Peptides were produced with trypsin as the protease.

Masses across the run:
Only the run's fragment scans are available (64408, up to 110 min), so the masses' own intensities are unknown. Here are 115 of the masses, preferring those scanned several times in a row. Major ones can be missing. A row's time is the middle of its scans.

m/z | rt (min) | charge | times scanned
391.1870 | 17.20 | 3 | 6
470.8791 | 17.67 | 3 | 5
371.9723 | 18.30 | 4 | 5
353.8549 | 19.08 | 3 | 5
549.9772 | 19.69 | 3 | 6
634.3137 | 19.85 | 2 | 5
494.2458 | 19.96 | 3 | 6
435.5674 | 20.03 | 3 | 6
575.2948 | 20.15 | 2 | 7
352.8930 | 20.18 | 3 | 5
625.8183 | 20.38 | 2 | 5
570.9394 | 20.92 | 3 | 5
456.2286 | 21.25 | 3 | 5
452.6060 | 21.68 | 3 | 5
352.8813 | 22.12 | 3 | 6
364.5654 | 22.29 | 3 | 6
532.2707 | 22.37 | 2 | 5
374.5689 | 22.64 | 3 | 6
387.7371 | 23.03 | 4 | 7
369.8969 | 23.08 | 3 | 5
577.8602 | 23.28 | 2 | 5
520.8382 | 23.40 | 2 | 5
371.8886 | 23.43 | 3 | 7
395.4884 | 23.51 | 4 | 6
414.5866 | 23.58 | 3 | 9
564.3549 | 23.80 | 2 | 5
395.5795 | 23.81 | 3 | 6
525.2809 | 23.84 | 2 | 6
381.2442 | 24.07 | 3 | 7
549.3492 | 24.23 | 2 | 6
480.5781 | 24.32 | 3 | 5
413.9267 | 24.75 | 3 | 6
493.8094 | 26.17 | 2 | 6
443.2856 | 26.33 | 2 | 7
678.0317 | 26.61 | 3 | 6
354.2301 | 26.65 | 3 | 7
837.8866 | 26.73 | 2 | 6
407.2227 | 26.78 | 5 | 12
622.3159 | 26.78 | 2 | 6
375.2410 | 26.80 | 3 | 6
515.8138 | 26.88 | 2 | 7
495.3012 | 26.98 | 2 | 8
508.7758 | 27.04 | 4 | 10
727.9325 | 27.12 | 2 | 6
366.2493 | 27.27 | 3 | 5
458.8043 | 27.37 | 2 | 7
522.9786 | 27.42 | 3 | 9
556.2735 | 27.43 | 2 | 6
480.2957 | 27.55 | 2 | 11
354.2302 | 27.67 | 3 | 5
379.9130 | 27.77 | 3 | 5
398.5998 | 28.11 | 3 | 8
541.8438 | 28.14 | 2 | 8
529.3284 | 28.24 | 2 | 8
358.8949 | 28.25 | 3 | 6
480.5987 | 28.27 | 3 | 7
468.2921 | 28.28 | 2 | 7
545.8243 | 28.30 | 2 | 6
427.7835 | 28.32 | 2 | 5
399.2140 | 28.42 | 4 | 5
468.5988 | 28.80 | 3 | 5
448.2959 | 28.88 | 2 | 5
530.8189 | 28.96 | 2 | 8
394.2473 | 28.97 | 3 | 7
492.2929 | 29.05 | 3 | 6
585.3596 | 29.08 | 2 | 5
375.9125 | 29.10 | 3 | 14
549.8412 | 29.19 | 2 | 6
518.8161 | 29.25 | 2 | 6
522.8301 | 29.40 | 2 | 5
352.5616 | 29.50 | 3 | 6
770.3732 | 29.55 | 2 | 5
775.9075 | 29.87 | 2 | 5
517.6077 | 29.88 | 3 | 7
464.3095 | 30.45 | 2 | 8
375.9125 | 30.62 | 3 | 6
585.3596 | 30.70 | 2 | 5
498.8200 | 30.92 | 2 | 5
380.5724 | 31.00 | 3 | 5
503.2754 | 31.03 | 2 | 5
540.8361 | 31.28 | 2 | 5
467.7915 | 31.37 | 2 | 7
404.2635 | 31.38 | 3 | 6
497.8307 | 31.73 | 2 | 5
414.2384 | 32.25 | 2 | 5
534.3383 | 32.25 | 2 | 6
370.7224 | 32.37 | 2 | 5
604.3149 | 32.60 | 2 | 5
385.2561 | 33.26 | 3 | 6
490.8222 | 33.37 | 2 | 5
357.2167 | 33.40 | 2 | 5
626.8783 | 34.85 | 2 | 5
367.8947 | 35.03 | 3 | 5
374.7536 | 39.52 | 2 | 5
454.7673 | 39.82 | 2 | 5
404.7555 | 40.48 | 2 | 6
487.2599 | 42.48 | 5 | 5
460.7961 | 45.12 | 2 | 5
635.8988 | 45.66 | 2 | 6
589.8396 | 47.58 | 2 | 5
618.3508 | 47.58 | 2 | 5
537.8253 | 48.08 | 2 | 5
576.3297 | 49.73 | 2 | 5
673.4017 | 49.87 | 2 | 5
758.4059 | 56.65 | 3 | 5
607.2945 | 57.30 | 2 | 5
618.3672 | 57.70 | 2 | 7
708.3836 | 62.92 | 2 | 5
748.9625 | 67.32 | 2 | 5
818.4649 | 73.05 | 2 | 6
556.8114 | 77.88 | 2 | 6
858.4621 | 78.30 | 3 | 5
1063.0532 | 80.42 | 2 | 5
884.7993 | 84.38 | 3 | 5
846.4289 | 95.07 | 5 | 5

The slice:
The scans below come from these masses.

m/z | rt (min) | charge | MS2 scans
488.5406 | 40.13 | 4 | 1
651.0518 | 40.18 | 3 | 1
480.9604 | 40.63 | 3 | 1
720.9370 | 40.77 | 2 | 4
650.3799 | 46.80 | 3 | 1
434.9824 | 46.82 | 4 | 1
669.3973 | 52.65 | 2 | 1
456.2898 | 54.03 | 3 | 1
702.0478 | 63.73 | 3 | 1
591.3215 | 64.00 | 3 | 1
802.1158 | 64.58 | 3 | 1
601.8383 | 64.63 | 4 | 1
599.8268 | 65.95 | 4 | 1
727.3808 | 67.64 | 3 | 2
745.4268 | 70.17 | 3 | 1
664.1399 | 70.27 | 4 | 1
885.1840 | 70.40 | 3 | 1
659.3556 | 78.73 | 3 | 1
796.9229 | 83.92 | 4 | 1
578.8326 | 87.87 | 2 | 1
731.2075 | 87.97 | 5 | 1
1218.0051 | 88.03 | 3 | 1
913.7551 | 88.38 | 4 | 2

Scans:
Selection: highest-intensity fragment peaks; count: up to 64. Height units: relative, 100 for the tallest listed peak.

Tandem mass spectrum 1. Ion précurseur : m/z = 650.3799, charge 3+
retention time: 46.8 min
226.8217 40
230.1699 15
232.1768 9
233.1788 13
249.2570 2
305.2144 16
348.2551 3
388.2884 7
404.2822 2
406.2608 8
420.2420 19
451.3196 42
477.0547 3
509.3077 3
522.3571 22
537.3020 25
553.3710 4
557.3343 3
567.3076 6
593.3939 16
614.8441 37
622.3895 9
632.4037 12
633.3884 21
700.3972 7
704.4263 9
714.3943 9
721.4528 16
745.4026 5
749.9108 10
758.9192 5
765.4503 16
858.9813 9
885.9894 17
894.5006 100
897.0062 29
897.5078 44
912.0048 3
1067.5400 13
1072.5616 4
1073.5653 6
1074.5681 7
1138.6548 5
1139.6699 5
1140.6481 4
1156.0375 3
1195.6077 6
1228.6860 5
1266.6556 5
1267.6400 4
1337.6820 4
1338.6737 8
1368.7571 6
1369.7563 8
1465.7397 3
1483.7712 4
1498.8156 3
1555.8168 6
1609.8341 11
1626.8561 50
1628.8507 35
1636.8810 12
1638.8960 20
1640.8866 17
Explained peaks: 451.3196 is y(1); 614.8441 is b(5) 2+; 522.3571 is y(2); 420.2420 is b(1); 305.2144 is whole tag; 721.4528 is y(4); 593.3939 is y(3); 765.4503 is y(8) 2+; 749.9108 is b(8) 2+; 704.4263 is y(4)-NH3; 714.3943 is b(7) 2+; 567.3076 is b(2); 1228.6860 is b(5); 557.3343 is b(4) 2+; 1498.8156 is b(8)
Candidate: (tmtpro)-DFNK(tmtpro)DQAAK(tmtpro)
Match confidence: firm

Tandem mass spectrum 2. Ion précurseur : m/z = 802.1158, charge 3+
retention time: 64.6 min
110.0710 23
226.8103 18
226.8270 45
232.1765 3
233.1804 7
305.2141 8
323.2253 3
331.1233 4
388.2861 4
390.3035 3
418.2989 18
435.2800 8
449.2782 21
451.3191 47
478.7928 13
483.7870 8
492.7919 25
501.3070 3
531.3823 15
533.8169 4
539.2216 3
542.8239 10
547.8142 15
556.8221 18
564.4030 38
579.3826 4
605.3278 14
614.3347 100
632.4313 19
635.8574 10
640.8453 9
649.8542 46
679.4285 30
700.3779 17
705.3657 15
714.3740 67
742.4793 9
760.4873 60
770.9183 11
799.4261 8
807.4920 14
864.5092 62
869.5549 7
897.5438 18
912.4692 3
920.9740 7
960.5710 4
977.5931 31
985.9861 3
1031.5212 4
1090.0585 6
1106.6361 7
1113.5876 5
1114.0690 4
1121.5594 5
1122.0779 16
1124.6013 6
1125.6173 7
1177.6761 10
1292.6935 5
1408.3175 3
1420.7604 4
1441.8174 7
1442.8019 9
Explained peaks: 614.3347 is b(8) 2+; 714.3740 is b(10) 2+; 864.5092 is y(5); 760.4873 is b(4); 451.3191 is y(1); 649.8542 is b(9) 2+; 564.4030 is y(2); 977.5931 is y(6); 679.4285 is y(3); 492.7919 is b(6) 2+; 110.0710 is imm(H); 449.2782 is b(5) 2+; 632.4313 is b(3); 897.5438 is b(5); 556.8221 is b(7) 2+; 418.2989 is b(1); 547.8142 is b(7)-H2O 2+; 705.3657 is b(10)-H2O 2+; 531.3823 is b(2); 605.3278 is b(8)-H2O 2+; 807.4920 is y(4); 770.9183 is b(11) 2+; 1177.6761 is y(8); 640.8453 is b(9)-H2O 2+; 742.4793 is b(4)-H2O; 799.4261 is b(12) 2+; 305.2141 is whole tag; 483.7870 is b(6)-H2O 2+; 920.9740 is b(14) 2+; 1106.6361 is y(7); 869.5549 is a(5); 1292.6935 is y(9); 1420.7604 is y(10); 960.5710 is y(6)-NH3; 331.1233 is int(SQD); 390.3035 is a(1)
Candidate: (tmtpro)-LLTQHSQDAELGQDLK(tmtpro)
Match confidence: firm

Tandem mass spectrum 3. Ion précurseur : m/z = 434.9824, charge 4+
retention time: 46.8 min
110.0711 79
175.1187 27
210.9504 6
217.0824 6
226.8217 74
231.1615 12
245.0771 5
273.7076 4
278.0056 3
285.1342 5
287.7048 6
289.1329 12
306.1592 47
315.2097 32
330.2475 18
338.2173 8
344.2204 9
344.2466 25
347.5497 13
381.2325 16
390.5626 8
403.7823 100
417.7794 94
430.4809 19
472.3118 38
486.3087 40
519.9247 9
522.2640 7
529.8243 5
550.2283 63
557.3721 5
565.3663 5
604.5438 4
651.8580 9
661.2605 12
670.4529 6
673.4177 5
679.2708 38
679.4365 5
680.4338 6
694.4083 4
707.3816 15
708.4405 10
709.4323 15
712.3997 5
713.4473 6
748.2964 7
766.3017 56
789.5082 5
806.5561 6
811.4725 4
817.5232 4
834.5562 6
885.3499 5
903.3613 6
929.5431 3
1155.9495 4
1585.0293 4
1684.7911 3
Explained peaks: 417.7794 is b(4) 2+; 110.0711 is imm(H); 550.2283 is y(4); 766.3017 is y(6); 306.1592 is y(2); 486.3087 is b(5) 2+; 679.2708 is y(5); 175.1187 is y(1); 344.2466 is b(3) 2+; 430.4809 is prec-H2O 4+; 707.3816 is b(9)-H2O 2+; 231.1615 is b(1) 2+; 289.1329 is y(2)-NH3; 661.2605 is y(5)-H2O; 651.8580 is b(8) 2+; 748.2964 is y(6)-H2O; 670.4529 is b(3)-NH3; 834.5562 is b(4); 903.3613 is y(7); 806.5561 is a(4); 287.7048 is b(2) 2+; 217.0824 is int(SE); 885.3499 is y(7)-H2O; 529.8243 is b(6) 2+; 285.1342 is int(FH); 245.0771 is int(ED); 557.3721 is b(2)-NH3; 817.5232 is b(4)-NH3
Candidate: (tmtpro)-RIIFHSEDEMR
Match confidence: firm

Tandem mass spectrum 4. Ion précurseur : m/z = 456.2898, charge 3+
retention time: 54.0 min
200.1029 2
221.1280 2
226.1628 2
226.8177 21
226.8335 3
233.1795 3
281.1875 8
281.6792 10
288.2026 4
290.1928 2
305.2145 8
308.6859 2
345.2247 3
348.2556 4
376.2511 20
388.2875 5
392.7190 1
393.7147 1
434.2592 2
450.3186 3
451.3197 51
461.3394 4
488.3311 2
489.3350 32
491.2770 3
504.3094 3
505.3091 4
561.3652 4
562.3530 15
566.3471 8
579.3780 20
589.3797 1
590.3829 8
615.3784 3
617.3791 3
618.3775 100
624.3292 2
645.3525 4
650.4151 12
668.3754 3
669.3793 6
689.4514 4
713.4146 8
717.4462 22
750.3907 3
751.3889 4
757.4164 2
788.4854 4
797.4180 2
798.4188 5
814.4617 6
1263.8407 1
Explained peaks: 618.3775 is b(3); 451.3197 is y(1); 489.3350 is b(2); 717.4462 is b(4); 579.3780 is y(2); 376.2511 is b(1); 562.3530 is y(2)-NH3; 650.4151 is y(3); 281.6792 is y(2)-NH3 2+; 305.2145 is whole tag; 590.3829 is a(3); 348.2556 is a(1); 689.4514 is a(4); 561.3652 is y(2)-H2O; 788.4854 is b(5); 461.3394 is a(2); 200.1029 is int(AQ); 290.1928 is y(2) 2+; 226.1628 is y(1) 2+
Candidate: (tmtpro)-ALEVAQK(tmtpro)
Match confidence: good

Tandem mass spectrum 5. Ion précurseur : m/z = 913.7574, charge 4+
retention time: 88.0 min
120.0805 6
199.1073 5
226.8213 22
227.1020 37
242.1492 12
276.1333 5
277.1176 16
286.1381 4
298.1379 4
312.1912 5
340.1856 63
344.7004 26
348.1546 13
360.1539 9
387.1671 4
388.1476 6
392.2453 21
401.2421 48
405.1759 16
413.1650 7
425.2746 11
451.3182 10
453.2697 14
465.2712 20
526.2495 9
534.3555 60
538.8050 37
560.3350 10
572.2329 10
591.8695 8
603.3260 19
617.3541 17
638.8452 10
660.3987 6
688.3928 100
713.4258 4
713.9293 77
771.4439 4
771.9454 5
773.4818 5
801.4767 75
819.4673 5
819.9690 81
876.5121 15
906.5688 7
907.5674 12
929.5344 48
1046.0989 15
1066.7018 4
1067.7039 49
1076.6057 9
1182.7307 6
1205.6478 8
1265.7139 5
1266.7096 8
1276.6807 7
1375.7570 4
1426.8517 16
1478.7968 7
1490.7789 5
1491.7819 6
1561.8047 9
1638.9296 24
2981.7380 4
Explained peaks: 688.3928 is b(5); 819.9690 is y(9) 2+; 713.9293 is y(7) 2+; 801.4767 is b(6); 340.1856 is int(PEI); 534.3555 is y(4) 2+; 1067.7039 is y(4); 929.5344 is b(7); 227.1020 is int(PE); 1638.9296 is y(9); 392.2453 is b(1); 617.3541 is b(4); 1426.8517 is y(7); 277.1176 is int(FE); 405.1759 is int(QFE); 876.5121 is y(10) 2+; 1046.0989 is y(13) 2+; 453.2697 is int(PEII); 348.1546 is int(FEA); 242.1492 is int(IQ); 572.2329 is int(PDPFD); 451.3182 is y(1); 560.3350 is b(3); 360.1539 is int(DPF); 1076.6057 is b(8); 1561.8047 is b(13); 1205.6478 is b(9); 591.8695 is y(5) 2+; 413.1650 is int(DAPE); 1276.6807 is b(10); 120.0805 is imm(F); 1182.7307 is y(5); 660.3987 is a(5); 1491.7819 is b(12) isotope; 276.1333 is int(QF); 1490.7789 is b(12); 199.1073 is int(PE-CO); 771.9454 is y(8) 2+ isotope; 773.4818 is a(6); 1375.7570 is b(11); 771.4439 is y(8) 2+; 298.1379 is int(APE); 286.1381 is int(AVD); 387.1671 is int(QFE-H2O)
Candidate: (tmtpro)-SPAGAIQFEAVDAPEIIPDPFDPSK(tmtpro)K(tmtpro)
Match confidence: firm

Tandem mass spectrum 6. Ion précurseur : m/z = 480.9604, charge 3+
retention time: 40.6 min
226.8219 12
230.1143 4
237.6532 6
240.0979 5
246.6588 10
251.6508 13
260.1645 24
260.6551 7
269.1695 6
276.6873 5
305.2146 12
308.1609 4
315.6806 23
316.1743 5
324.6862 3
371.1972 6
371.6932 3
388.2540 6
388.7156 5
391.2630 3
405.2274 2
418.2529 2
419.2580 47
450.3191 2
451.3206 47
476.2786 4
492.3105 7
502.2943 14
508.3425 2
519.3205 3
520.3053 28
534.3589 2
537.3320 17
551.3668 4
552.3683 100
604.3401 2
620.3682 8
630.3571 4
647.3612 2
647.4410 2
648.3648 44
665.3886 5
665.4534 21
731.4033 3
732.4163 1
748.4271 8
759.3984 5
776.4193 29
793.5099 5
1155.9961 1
Explained peaks: 552.3683 is y(2); 451.3206 is y(1); 419.2580 is b(1); 648.3648 is b(3); 776.4193 is b(4); 520.3053 is b(2); 665.4534 is y(3); 502.2943 is b(2)-H2O; 305.2146 is whole tag; 620.3682 is a(3); 748.4271 is a(4); 492.3105 is a(2); 388.2540 is y(4)-H2O 2+; 793.5099 is y(4); 276.6873 is y(2) 2+; 759.3984 is b(4)-NH3; 630.3571 is b(3)-H2O; 230.1143 is int(TQ); 391.2630 is a(1); 534.3589 is y(2)-H2O; 647.4410 is y(3)-H2O
Candidate: (tmtpro)-NTQQITK(tmtpro)
Match confidence: firm

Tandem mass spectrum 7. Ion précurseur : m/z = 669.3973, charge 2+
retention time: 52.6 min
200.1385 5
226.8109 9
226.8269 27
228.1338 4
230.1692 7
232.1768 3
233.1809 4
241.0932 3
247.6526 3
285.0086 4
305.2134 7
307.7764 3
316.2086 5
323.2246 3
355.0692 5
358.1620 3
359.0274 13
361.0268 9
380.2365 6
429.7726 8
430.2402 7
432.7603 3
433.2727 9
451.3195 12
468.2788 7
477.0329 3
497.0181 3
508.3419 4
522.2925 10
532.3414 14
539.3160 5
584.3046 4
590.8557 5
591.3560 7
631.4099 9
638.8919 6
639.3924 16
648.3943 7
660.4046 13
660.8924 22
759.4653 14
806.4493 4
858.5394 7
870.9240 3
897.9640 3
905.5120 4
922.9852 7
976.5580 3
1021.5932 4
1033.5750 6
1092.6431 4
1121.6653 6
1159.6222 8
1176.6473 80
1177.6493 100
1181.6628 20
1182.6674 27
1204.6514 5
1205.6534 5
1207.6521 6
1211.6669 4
Explained peaks: 660.8924 is prec-NH3 2+; 532.3414 is b(3); 759.4653 is b(5); 631.4099 is b(4); 433.2727 is b(2); 858.5394 is b(6); 305.2134 is whole tag; 1021.5932 is b(7); 806.4493 is y(7); 905.5120 is y(8); 1092.6431 is b(8); 976.5580 is y(9)
Candidate: (tmtpro)-GAVVQVYAAR
Match confidence: firm

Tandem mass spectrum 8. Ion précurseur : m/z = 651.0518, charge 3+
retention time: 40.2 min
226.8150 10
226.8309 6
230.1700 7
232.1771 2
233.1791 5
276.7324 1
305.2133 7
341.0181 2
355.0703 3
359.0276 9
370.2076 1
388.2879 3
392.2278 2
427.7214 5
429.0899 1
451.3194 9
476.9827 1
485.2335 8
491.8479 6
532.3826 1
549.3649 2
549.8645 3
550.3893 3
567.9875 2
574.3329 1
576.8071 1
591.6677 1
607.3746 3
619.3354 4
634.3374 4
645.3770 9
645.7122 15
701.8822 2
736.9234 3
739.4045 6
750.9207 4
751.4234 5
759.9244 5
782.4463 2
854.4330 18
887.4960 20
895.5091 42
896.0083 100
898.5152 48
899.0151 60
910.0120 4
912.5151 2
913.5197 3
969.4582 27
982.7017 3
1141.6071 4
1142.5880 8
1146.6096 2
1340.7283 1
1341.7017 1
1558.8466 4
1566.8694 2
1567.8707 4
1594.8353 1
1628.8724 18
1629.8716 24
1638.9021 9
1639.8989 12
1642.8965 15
Explained peaks: 969.4582 is b(5); 854.4330 is b(4); 645.7122 is prec-NH3 3+ isotope; 645.3770 is prec-NH3 3+; 451.3194 is y(1); 485.2335 is b(5) 2+; 305.2133 is whole tag; 739.4045 is b(3); 491.8479 is y(3) 2+; 751.4234 is b(7) 2+ isotope; 427.7214 is b(4) 2+; 750.9207 is b(7) 2+; 982.7017 is y(3); 549.8645 is y(4) 2+ isotope; 550.3893 is y(2); 549.3649 is y(4) 2+; 370.2076 is b(3) 2+
Candidate: (tmtpro)-YRDDDK(tmtpro)VK(tmtpro)
Match confidence: firm

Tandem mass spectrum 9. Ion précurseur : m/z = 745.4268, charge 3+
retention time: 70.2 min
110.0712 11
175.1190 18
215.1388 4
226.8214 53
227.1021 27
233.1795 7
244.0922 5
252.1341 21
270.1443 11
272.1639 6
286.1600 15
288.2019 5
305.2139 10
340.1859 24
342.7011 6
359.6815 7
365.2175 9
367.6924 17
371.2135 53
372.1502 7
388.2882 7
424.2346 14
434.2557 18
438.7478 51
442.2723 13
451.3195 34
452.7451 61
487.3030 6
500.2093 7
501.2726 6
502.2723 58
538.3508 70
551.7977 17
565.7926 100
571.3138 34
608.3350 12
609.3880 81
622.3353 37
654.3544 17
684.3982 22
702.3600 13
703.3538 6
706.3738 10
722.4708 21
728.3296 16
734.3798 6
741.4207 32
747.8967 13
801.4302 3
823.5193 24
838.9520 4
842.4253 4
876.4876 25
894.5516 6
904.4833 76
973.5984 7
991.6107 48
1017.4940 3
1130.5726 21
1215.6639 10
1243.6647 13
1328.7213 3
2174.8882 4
Explained peaks: 565.7926 is b(7) 2+; 609.3880 is y(3); 904.4833 is b(5); 538.3508 is y(2); 452.7451 is b(5) 2+; 371.2135 is b(4) 2+; 991.6107 is y(7); 622.3353 is b(8) 2+; 451.3195 is y(1); 571.3138 is b(2); 741.4207 is b(4); 227.1021 is int(PE); 876.4876 is a(5); 823.5193 is y(5); 340.1859 is int(PEL); 684.3982 is b(3); 722.4708 is y(4); 1130.5726 is b(7); 252.1341 is int(PAT-H2O); 434.2557 is b(1); 286.1600 is b(2) 2+; 1243.6647 is b(8); 747.8967 is b(11)-H2O 2+; 270.1443 is int(PAT); 110.0712 is imm(H); 305.2139 is whole tag; 1215.6639 is a(8); 706.3738 is b(10) 2+; 973.5984 is y(7)-H2O; 501.2726 is b(6) 2+; 342.7011 is b(3) 2+; 894.5516 is y(6); 487.3030 is y(7)-H2O 2+; 215.1388 is int(TI)
Candidate: (tmtpro)-EHLGYPELPATIASK(tmtpro)
Match confidence: firm

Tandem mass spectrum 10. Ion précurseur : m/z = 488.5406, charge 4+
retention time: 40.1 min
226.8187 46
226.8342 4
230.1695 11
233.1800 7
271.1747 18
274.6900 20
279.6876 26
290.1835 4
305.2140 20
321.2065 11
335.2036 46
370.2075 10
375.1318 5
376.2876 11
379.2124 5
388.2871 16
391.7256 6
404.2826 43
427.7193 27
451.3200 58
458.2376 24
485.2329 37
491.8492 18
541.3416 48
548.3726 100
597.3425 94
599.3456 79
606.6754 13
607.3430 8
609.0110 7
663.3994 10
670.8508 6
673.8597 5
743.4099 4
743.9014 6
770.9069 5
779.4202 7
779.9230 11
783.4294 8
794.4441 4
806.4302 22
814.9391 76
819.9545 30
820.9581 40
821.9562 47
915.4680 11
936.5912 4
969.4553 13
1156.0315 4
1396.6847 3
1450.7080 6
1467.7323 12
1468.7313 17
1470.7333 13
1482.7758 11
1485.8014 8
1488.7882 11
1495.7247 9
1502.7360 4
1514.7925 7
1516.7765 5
The same neutral mass as scan 8, in a different charge state and at about the same time. Recurring here: scan 8's b(3) 2+, b(4) 2+, b(5), b(5) 2+, y(1) and y(3) 2+.
Explained peaks: 451.3200 is y(1); 485.2329 is b(5) 2+; 427.7193 is b(4) 2+; 305.2140 is whole tag; 491.8492 is y(3) 2+; 969.4553 is b(5); 370.2075 is b(3) 2+
Candidate: (tmtpro)-YRDDDK(tmtpro)VK(tmtpro)
Match confidence: good

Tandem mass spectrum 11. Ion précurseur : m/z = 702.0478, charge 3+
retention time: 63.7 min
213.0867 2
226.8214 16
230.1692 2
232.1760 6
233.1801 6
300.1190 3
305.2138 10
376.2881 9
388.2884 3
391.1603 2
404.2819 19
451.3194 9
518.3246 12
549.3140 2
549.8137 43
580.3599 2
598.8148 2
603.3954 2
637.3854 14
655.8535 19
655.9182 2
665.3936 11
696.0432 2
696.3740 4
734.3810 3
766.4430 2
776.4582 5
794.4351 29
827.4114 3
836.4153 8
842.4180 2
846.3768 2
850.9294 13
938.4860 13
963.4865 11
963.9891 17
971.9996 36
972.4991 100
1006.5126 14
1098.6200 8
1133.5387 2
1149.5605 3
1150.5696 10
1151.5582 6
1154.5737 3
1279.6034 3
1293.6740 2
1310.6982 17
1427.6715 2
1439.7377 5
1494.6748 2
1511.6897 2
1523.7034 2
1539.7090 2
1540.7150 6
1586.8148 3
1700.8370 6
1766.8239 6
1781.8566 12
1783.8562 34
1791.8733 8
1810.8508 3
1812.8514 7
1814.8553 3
Explained peaks: 549.8137 is y(7) 2+; 794.4351 is b(4); 404.2819 is b(1); 655.8535 is y(9) 2+; 1310.6982 is y(9); 637.3854 is y(3); 1006.5126 is b(6); 850.9294 is y(12) 2+; 518.3246 is b(2); 665.3936 is b(3); 305.2138 is whole tag; 376.2881 is a(1); 451.3194 is y(1); 1098.6200 is y(7); 776.4582 is y(4)-NH3; 1439.7377 is y(10); 696.3740 is prec-NH3 3+; 827.4114 is b(12) 2+; 300.1190 is int(PDS); 1586.8148 is y(11); 734.3810 is b(10) 2+; 842.4180 is y(12)-NH3 2+; 766.4430 is a(4); 213.0867 is int(PD); 391.1603 is int(NFE); 1293.6740 is y(9)-NH3; 696.0432 is prec-H2O 3+; 598.8148 is y(8)-NH3 2+; 580.3599 is y(2)
Candidate: (tmtpro)-VNFEPDSAFRGEK(tmtpro)
Match confidence: firm

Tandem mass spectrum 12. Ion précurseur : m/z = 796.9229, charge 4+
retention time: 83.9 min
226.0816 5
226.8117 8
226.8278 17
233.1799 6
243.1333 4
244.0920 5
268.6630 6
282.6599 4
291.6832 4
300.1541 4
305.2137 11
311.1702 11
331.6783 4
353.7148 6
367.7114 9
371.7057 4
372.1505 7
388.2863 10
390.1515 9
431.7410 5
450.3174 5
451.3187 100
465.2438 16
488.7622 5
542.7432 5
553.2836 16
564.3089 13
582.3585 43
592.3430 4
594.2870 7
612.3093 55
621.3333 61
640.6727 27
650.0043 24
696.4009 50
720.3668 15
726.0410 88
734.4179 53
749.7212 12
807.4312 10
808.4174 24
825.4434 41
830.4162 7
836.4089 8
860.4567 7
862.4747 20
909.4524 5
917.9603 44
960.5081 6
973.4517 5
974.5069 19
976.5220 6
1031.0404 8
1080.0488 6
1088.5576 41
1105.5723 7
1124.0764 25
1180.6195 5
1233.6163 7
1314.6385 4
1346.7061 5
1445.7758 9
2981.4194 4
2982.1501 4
Explained peaks: 451.3187 is y(1); 726.0410 is b(16) 3+; 621.3333 is b(3); 612.3093 is b(13) 3+; 734.4179 is b(4); 696.4009 is y(3); 917.9603 is b(13) 2+; 582.3585 is y(2); 825.4434 is y(4); 1088.5576 is b(16) 2+; 1124.0764 is b(17) 2+; 650.0043 is b(14) 3+; 808.4174 is y(4)-NH3; 862.4747 is b(5); 974.5069 is b(14) 2+; 465.2438 is b(1); 564.3089 is b(2); 749.7212 is b(17) 3+; 305.2137 is whole tag; 807.4312 is y(4)-H2O; 390.1515 is int(HHD); 1445.7758 is b(10); 1031.0404 is b(15) 2+; 372.1505 is int(QNE); 1233.6163 is b(8); 1080.0488 is b(16)-NH3 2+; 976.5220 is b(6); 226.0816 is int(NE-H2O); 1180.6195 is b(18) 2+; 909.4524 is b(13)-NH3 2+; 1346.7061 is b(9); 244.0920 is int(NE); 291.6832 is y(2) 2+; 300.1541 is int(IDA); 243.1333 is int(IE)
Candidate: (tmtpro)-C(cam)VGIQNEQLVHHDIIDAIENMK(tmtpro)
Match confidence: firm

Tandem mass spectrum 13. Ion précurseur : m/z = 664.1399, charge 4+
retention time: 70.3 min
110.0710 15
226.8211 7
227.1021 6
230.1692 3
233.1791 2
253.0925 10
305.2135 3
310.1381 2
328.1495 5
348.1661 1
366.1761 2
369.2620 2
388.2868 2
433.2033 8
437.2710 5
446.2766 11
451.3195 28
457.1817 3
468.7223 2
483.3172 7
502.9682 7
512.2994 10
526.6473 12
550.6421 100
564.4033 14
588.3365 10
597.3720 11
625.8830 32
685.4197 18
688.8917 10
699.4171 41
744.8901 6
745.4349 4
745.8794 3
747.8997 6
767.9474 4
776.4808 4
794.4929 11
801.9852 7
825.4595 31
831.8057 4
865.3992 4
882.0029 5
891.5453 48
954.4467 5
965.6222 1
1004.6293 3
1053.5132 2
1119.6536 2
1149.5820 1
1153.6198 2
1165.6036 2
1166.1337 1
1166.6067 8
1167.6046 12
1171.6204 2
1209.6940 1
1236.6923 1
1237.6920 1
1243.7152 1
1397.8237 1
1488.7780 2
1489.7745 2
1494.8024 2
Explained peaks: 550.6421 is b(9) 3+; 891.5453 is y(5); 699.4171 is b(7) 2+; 625.8830 is b(6) 2+; 825.4595 is b(9) 2+; 451.3195 is y(1); 110.0710 is imm(H); 564.4033 is y(2); 446.2766 is y(5) 2+; 597.3720 is b(5) 2+; 794.4929 is y(4); 512.2994 is b(8) 3+; 588.3365 is b(10) 3+; 253.0925 is int(HD); 483.3172 is b(3) 2+; 227.1021 is int(PE); 328.1495 is int(PET); 437.2710 is y(5)-H2O 2+; 882.0029 is b(10) 2+; 767.9474 is b(8) 2+; 776.4808 is y(4)-H2O; 1004.6293 is y(6); 305.2135 is whole tag; 457.1817 is int(GFHD); 1119.6536 is y(7); 310.1381 is int(PET-H2O); 369.2620 is b(1) 2+; 366.1761 is int(HDL); 1397.8237 is b(7); 965.6222 is b(3)
Candidate: (tmtpro)-K(tmtpro)VEVEGFHDLPETLK(tmtpro)
Match confidence: firm

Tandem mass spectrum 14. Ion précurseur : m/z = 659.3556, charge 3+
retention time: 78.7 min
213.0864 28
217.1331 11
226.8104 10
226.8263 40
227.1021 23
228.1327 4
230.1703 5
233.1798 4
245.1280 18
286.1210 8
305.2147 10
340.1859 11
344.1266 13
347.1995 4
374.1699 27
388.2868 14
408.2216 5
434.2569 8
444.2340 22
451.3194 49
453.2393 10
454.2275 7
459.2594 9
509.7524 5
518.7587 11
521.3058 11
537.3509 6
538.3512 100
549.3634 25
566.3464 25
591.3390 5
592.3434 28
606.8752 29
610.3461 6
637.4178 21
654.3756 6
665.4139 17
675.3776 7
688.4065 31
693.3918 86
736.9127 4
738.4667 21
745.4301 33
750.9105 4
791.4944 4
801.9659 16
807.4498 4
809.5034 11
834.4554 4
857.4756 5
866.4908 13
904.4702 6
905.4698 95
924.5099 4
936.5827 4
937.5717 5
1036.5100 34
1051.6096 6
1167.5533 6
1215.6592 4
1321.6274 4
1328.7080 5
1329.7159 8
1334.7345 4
Explained peaks: 538.3512 is y(2); 905.4698 is b(6); 693.3918 is b(4); 451.3194 is y(1); 1036.5100 is b(7); 592.3434 is b(3); 213.0864 is int(PD); 738.4667 is y(4); 637.4178 is y(3); 344.1266 is int(PDM); 809.5034 is y(5); 521.3058 is b(2); 305.2147 is whole tag; 675.3776 is b(4)-H2O; 1167.5533 is b(8); 408.2216 is b(1); 791.4944 is y(5)-H2O; 1321.6274 is b(10)-H2O
Candidate: (tmtpro)-CIATPDMMATVSK(tmtpro)
Match confidence: firm

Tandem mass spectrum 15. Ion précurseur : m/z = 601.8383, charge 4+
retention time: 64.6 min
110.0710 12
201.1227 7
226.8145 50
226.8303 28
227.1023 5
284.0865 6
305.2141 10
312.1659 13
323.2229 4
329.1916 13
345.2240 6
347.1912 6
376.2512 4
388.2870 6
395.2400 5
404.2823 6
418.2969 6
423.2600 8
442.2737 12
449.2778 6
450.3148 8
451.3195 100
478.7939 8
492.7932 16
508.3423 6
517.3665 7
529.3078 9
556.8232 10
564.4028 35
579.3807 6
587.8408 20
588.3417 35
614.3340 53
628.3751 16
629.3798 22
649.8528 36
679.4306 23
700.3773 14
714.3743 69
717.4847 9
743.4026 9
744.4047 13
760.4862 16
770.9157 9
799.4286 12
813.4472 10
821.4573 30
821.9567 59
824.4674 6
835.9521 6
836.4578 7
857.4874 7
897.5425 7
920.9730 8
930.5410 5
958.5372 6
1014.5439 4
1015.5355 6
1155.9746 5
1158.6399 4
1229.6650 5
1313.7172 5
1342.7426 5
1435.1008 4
Same neutral mass as scan 2, at another charge and at about the same time. Recurring here: scan 2's b(9) 2+, b(10) 2+, b(11) 2+, b(12) 2+, b(14) 2+, y(1), y(2) and y(3).
Explained peaks: 451.3195 is y(1); 714.3743 is b(10) 2+; 614.3340 is b(8) 2+; 649.8528 is b(9) 2+; 564.4028 is y(2); 679.4306 is y(3); 760.4862 is b(4); 492.7932 is b(6) 2+; 799.4286 is b(12) 2+; 110.0710 is imm(H); 305.2141 is whole tag; 556.8232 is b(7) 2+; 770.9157 is b(11) 2+; 920.9730 is b(14) 2+; 897.5425 is b(5); 449.2778 is b(5) 2+; 418.2969 is b(1); 395.2400 is y(4)-H2O 2+
Candidate: (tmtpro)-LLTQHSQDAELGQDLK(tmtpro)
Match confidence: firm

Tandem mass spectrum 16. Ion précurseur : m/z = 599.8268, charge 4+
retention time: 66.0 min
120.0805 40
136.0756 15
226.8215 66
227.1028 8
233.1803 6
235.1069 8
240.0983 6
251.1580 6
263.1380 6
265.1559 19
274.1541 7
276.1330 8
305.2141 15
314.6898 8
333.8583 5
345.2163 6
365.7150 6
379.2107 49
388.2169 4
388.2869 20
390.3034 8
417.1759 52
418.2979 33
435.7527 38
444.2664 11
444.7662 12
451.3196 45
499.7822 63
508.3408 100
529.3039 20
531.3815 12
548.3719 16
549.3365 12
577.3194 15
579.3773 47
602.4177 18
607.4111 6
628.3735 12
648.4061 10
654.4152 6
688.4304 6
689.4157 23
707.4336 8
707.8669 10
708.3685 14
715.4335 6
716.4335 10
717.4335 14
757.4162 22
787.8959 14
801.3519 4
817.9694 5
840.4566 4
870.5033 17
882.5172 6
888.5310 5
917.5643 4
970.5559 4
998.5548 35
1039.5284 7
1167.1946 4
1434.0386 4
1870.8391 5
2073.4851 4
Explained peaks: 508.3408 is y(2); 499.7822 is b(6) 2+; 417.1759 is int(PGFD); 379.2107 is b(4) 2+; 579.3773 is y(3); 451.3196 is y(1); 120.0805 is imm(F); 435.7527 is b(5) 2+; 998.5548 is b(6); 757.4162 is b(4); 529.3039 is b(2); 265.1559 is b(2) 2+; 870.5033 is b(5); 305.2141 is whole tag; 708.3685 is b(10) 2+ isotope; 628.3735 is b(3); 707.8669 is b(10) 2+; 276.1330 is int(FQ); 707.4336 is y(4); 314.6898 is b(3) 2+; 970.5559 is a(6)
Candidate: (tmtpro)-SHVELQPGFDFQQAGK(tmtpro)
Match confidence: firm

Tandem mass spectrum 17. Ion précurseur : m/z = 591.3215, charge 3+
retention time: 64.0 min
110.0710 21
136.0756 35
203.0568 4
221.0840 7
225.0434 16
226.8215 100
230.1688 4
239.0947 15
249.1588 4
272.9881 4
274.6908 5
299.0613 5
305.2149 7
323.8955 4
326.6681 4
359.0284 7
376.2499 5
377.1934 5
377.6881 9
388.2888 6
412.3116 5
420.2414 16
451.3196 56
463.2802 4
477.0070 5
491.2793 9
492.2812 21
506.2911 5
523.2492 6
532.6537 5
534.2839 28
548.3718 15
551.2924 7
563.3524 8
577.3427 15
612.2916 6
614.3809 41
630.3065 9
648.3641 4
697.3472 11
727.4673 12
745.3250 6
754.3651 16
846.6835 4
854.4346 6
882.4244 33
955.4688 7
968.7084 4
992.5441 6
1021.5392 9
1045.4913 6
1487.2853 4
Explained peaks: 451.3196 is y(1); 614.3809 is y(2); 136.0756 is imm(Y); 882.4244 is b(5); 534.2839 is b(2); 420.2414 is b(1); 754.3651 is b(4); 727.4673 is y(3); 697.3472 is b(3); 305.2149 is whole tag; 854.4346 is a(5); 1045.4913 is b(6); 506.2911 is a(2)
Candidate: (tmtpro)-N(deam)NYGQYLYK(tmtpro)
Match confidence: firm

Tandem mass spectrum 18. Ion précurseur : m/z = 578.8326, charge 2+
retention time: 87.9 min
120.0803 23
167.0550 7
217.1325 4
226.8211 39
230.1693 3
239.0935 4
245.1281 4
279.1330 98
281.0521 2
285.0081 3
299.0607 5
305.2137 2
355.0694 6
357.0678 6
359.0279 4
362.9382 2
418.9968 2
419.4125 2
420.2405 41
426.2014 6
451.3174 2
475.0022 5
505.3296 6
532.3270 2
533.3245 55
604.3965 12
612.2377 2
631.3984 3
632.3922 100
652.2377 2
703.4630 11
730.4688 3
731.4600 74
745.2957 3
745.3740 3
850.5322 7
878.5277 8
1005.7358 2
Explained peaks: 632.3922 is b(3); 279.1330 is y(2); 731.4600 is b(4); 533.3245 is b(2); 420.2405 is b(1); 120.0803 is imm(F); 604.3965 is a(3); 703.4630 is a(4); 878.5277 is b(5); 850.5322 is a(5); 505.3296 is a(2); 426.2014 is y(3); 245.1281 is int(FP); 217.1325 is int(FP-CO); 305.2137 is whole tag
Candidate: (tmtpro)-DIVVFPY
Match confidence: good

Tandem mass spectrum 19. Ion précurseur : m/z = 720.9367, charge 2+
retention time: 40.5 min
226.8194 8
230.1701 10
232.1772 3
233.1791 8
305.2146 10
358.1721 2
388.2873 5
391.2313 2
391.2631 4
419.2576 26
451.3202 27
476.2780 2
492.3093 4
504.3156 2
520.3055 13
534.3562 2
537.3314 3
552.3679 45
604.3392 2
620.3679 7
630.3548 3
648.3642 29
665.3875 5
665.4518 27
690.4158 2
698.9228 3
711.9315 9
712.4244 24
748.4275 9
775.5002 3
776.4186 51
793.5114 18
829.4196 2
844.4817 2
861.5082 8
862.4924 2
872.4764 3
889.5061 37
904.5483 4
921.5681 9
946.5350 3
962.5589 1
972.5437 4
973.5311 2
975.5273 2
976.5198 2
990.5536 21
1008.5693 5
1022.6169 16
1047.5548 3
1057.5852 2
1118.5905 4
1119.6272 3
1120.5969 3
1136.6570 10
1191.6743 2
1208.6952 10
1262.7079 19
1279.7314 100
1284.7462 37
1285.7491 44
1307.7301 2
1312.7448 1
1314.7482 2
The same neutral mass as scan 6, in a different charge state and at about the same time. The peaks in common include that scan's b(1), b(2), b(3), b(4), y(1), y(2), y(3) and y(4).
Explained peaks: 776.4186 is b(4); 552.3679 is y(2); 889.5061 is b(5); 648.3642 is b(3); 451.3202 is y(1); 665.4518 is y(3); 419.2576 is b(1); 712.4244 is prec-NH3 2+; 990.5536 is b(6); 793.5114 is y(4); 1022.6169 is y(6); 520.3055 is b(2); 305.2146 is whole tag; 711.9315 is prec-H2O 2+; 921.5681 is y(5); 748.4275 is a(4); 861.5082 is a(5); 620.3679 is a(3); 391.2631 is a(1); 904.5483 is y(5)-NH3; 492.3093 is a(2); 972.5437 is b(6)-H2O; 872.4764 is b(5)-NH3; 630.3548 is b(3)-H2O; 775.5002 is y(4)-H2O; 358.1721 is int(TQQ); 973.5311 is b(6)-NH3; 534.3562 is y(2)-H2O; 962.5589 is a(6)
Candidate: (tmtpro)-NTQQITK(tmtpro)
Match confidence: firm

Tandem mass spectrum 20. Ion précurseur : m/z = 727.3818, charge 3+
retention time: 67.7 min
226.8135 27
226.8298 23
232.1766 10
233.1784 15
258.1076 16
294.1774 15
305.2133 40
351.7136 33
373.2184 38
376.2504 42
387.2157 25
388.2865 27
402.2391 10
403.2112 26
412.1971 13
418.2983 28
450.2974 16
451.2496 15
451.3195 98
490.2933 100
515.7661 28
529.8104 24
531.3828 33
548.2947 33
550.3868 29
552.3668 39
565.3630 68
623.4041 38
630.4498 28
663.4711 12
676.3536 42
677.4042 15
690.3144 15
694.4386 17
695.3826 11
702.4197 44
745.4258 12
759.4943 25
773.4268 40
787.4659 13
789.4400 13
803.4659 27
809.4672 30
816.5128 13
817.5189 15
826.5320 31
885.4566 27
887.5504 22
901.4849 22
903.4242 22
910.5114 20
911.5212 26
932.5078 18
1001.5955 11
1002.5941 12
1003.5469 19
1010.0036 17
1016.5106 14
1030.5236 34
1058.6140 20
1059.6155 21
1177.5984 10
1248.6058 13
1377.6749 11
Explained peaks: 490.2933 is b(2); 451.3195 is y(1); 565.3630 is y(2); 702.4197 is y(3); 376.2504 is b(1); 773.4268 is b(4); 305.2133 is whole tag; 1030.5236 is b(6); 351.7136 is y(3) 2+; 803.4659 is y(4); 901.4849 is b(5); 1003.5469 is y(6); 932.5078 is y(5); 412.1971 is int(PWQ); 745.4258 is a(4); 1377.6749 is b(9); 1177.5984 is b(7); 402.2391 is y(4) 2+
Candidate: (tmtpro)-ANPWQQ(deam)FAETHNK(tmtpro)
Match confidence: firm

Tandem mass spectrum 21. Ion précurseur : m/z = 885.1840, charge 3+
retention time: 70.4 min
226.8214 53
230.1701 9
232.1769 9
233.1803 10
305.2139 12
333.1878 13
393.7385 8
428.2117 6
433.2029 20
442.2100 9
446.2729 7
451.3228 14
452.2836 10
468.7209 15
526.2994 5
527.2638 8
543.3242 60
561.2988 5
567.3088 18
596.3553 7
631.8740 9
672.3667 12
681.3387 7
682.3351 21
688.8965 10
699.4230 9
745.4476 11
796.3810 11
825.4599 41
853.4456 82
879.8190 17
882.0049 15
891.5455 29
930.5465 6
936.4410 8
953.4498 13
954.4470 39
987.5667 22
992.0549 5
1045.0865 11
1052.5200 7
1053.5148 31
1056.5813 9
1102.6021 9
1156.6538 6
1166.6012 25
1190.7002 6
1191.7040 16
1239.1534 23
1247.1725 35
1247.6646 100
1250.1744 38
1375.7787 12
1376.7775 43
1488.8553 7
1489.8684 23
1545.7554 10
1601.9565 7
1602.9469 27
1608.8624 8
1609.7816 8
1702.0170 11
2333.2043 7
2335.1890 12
Same neutral mass as scan 13, in a different charge state and at about the same time. The peaks in common include that scan's b(7) 2+, b(9) 2+, b(10) 2+, y(1), y(5) and y(5) 2+.
Explained peaks: 825.4599 is b(9) 2+; 891.5455 is y(5); 882.0049 is b(10) 2+; 451.3228 is y(1); 305.2139 is whole tag; 699.4230 is b(7) 2+; 446.2729 is y(5) 2+; 930.5465 is b(11) 2+
Candidate: (tmtpro)-K(tmtpro)VEVEGFHDLPETLK(tmtpro)
Match confidence: good
Looks chimeric with: (tmtpro)-FDDNSAVLINASK(tmtpro)EPIGTR (3+), giving 333.1878 is y(3); 543.3242 is y(5); 567.3088 is b(2); 672.3667 is y(6); 682.3351 is b(3); 796.3810 is b(4); 954.4470 is b(6); 1053.5148 is b(7); 1166.6012 is b(8); 1191.7040 is y(8); 1376.7775 is y(10); 1489.8684 is y(11); 1602.9469 is y(12); 1702.0170 is y(13)

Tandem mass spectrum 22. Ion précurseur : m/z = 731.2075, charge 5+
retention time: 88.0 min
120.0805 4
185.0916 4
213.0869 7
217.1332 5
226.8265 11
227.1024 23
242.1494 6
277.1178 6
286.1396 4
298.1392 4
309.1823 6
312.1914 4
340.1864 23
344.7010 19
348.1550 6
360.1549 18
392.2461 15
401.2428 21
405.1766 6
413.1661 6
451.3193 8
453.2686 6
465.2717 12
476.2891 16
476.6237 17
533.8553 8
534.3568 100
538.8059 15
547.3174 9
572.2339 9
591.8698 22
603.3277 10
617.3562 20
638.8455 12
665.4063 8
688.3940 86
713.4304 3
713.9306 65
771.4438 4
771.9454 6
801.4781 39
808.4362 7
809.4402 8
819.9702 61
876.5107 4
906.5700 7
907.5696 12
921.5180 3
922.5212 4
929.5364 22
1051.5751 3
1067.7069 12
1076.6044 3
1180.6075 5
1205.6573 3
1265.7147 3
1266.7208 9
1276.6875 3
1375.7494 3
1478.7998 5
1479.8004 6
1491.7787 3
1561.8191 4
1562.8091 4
Same neutral mass as scan 5, at another charge and at about the same time. Recurring here: that scan's y(1), y(4), y(4) 2+, y(5) 2+, y(7) 2+, y(8) 2+, y(9) 2+ and y(10) 2+.
Explained peaks: 534.3568 is y(4) 2+; 688.3940 is b(5); 713.9306 is y(7) 2+; 819.9702 is y(9) 2+; 801.4781 is b(6); 340.1864 is int(PEI); 227.1024 is int(PE); 929.5364 is b(7); 591.8698 is y(5) 2+; 617.3562 is b(4); 360.1549 is int(DPF); 476.6237 is y(7) 3+ isotope; 476.2891 is y(7) 3+; 392.2461 is b(1); 1067.7069 is y(4); 572.2339 is int(PDPFD); 451.3193 is y(1); 665.4063 is y(6) 2+; 213.0869 is int(PD); 348.1550 is int(FEA); 405.1766 is int(QFE); 277.1178 is int(FE); 242.1494 is int(IQ); 453.2686 is int(PEII); 771.9454 is y(8) 2+ isotope; 413.1661 is int(DAPE); 771.4438 is y(8) 2+; 298.1392 is int(APE); 876.5107 is y(10) 2+; 120.0805 is imm(F); 1562.8091 is b(13) isotope; 1561.8191 is b(13); 185.0916 is int(PS); 286.1396 is int(AVD); 1205.6573 is b(9); 1276.6875 is b(10); 1076.6044 is b(8); 1375.7494 is b(11)
Candidate: (tmtpro)-SPAGAIQFEAVDAPEIIPDPFDPSK(tmtpro)K(tmtpro)
Match confidence: firm

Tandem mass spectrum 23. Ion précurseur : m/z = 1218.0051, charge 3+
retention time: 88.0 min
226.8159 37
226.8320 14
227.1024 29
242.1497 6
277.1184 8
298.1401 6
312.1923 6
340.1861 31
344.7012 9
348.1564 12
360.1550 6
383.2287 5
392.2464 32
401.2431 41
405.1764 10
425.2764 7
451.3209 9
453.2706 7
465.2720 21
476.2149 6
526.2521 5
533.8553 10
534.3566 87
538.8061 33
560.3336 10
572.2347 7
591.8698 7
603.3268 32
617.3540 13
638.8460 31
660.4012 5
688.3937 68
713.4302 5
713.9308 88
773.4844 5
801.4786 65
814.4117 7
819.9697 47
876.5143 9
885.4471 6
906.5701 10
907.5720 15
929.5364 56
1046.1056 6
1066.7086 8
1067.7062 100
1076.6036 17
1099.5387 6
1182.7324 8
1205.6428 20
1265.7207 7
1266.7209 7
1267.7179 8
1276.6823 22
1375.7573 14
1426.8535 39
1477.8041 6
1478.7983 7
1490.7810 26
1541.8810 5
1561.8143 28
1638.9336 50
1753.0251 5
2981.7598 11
Same neutral mass as scan 5, in a different charge state and at about the same time. The peaks in common include that scan's y(5), y(5) 2+, y(7), y(7) 2+, y(9), y(9) 2+, y(10) 2+ and y(13) 2+.
Explained peaks: 1067.7062 is y(4); 713.9308 is y(7) 2+; 534.3566 is y(4) 2+; 688.3937 is b(5); 801.4786 is b(6); 929.5364 is b(7); 1638.9336 is y(9); 819.9697 is y(9) 2+; 1426.8535 is y(7); 392.2464 is b(1); 340.1861 is int(PEI); 227.1024 is int(PE); 1561.8143 is b(13); 1490.7810 is b(12); 1276.6823 is b(10); 1205.6428 is b(9); 1076.6036 is b(8); 1375.7573 is b(11); 617.3540 is b(4); 348.1564 is int(FEA); 560.3336 is b(3); 405.1764 is int(QFE); 451.3209 is y(1); 876.5143 is y(10) 2+; 277.1184 is int(FE); 1182.7324 is y(5); 591.8698 is y(5) 2+; 572.2347 is int(PDPFD); 453.2706 is int(PEII); 476.2149 is int(QFEA); 242.1497 is int(IQ); 298.1401 is int(APE); 360.1550 is int(DPF); 1046.1056 is y(13) 2+; 773.4844 is a(6); 660.4012 is a(5); 1541.8810 is y(8)
Candidate: (tmtpro)-SPAGAIQFEAVDAPEIIPDPFDPSK(tmtpro)K(tmtpro)
Match confidence: firm

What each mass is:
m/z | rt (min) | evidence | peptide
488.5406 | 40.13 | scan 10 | (tmtpro)-YRDDDK(tmtpro)VK(tmtpro)
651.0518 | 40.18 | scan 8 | (tmtpro)-YRDDDK(tmtpro)VK(tmtpro)
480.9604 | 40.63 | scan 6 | (tmtpro)-NTQQITK(tmtpro)
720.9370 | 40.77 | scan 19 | (tmtpro)-NTQQITK(tmtpro)
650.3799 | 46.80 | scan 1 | (tmtpro)-DFNK(tmtpro)DQAAK(tmtpro)
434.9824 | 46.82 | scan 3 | (tmtpro)-RIIFHSEDEMR
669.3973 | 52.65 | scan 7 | (tmtpro)-GAVVQVYAAR
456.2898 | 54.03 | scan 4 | (tmtpro)-ALEVAQK(tmtpro)
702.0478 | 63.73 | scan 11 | (tmtpro)-VNFEPDSAFRGEK(tmtpro)
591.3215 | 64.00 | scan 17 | (tmtpro)-N(deam)NYGQYLYK(tmtpro)
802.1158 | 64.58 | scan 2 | (tmtpro)-LLTQHSQDAELGQDLK(tmtpro)
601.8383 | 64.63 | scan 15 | (tmtpro)-LLTQHSQDAELGQDLK(tmtpro)
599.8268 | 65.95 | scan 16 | (tmtpro)-SHVELQPGFDFQQAGK(tmtpro)
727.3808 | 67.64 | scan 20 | (tmtpro)-ANPWQQ(deam)FAETHNK(tmtpro)
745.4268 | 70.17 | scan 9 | (tmtpro)-EHLGYPELPATIASK(tmtpro)
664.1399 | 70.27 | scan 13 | (tmtpro)-K(tmtpro)VEVEGFHDLPETLK(tmtpro)
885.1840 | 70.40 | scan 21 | (tmtpro)-K(tmtpro)VEVEGFHDLPETLK(tmtpro)
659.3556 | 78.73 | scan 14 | (tmtpro)-CIATPDMMATVSK(tmtpro)
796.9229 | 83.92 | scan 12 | (tmtpro)-C(cam)VGIQNEQLVHHDIIDAIENMK(tmtpro)
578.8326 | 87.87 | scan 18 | (tmtpro)-DIVVFPY
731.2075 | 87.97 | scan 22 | (tmtpro)-SPAGAIQFEAVDAPEIIPDPFDPSK(tmtpro)K(tmtpro)
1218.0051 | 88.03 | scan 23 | (tmtpro)-SPAGAIQFEAVDAPEIIPDPFDPSK(tmtpro)K(tmtpro)
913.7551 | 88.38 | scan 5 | (tmtpro)-SPAGAIQFEAVDAPEIIPDPFDPSK(tmtpro)K(tmtpro)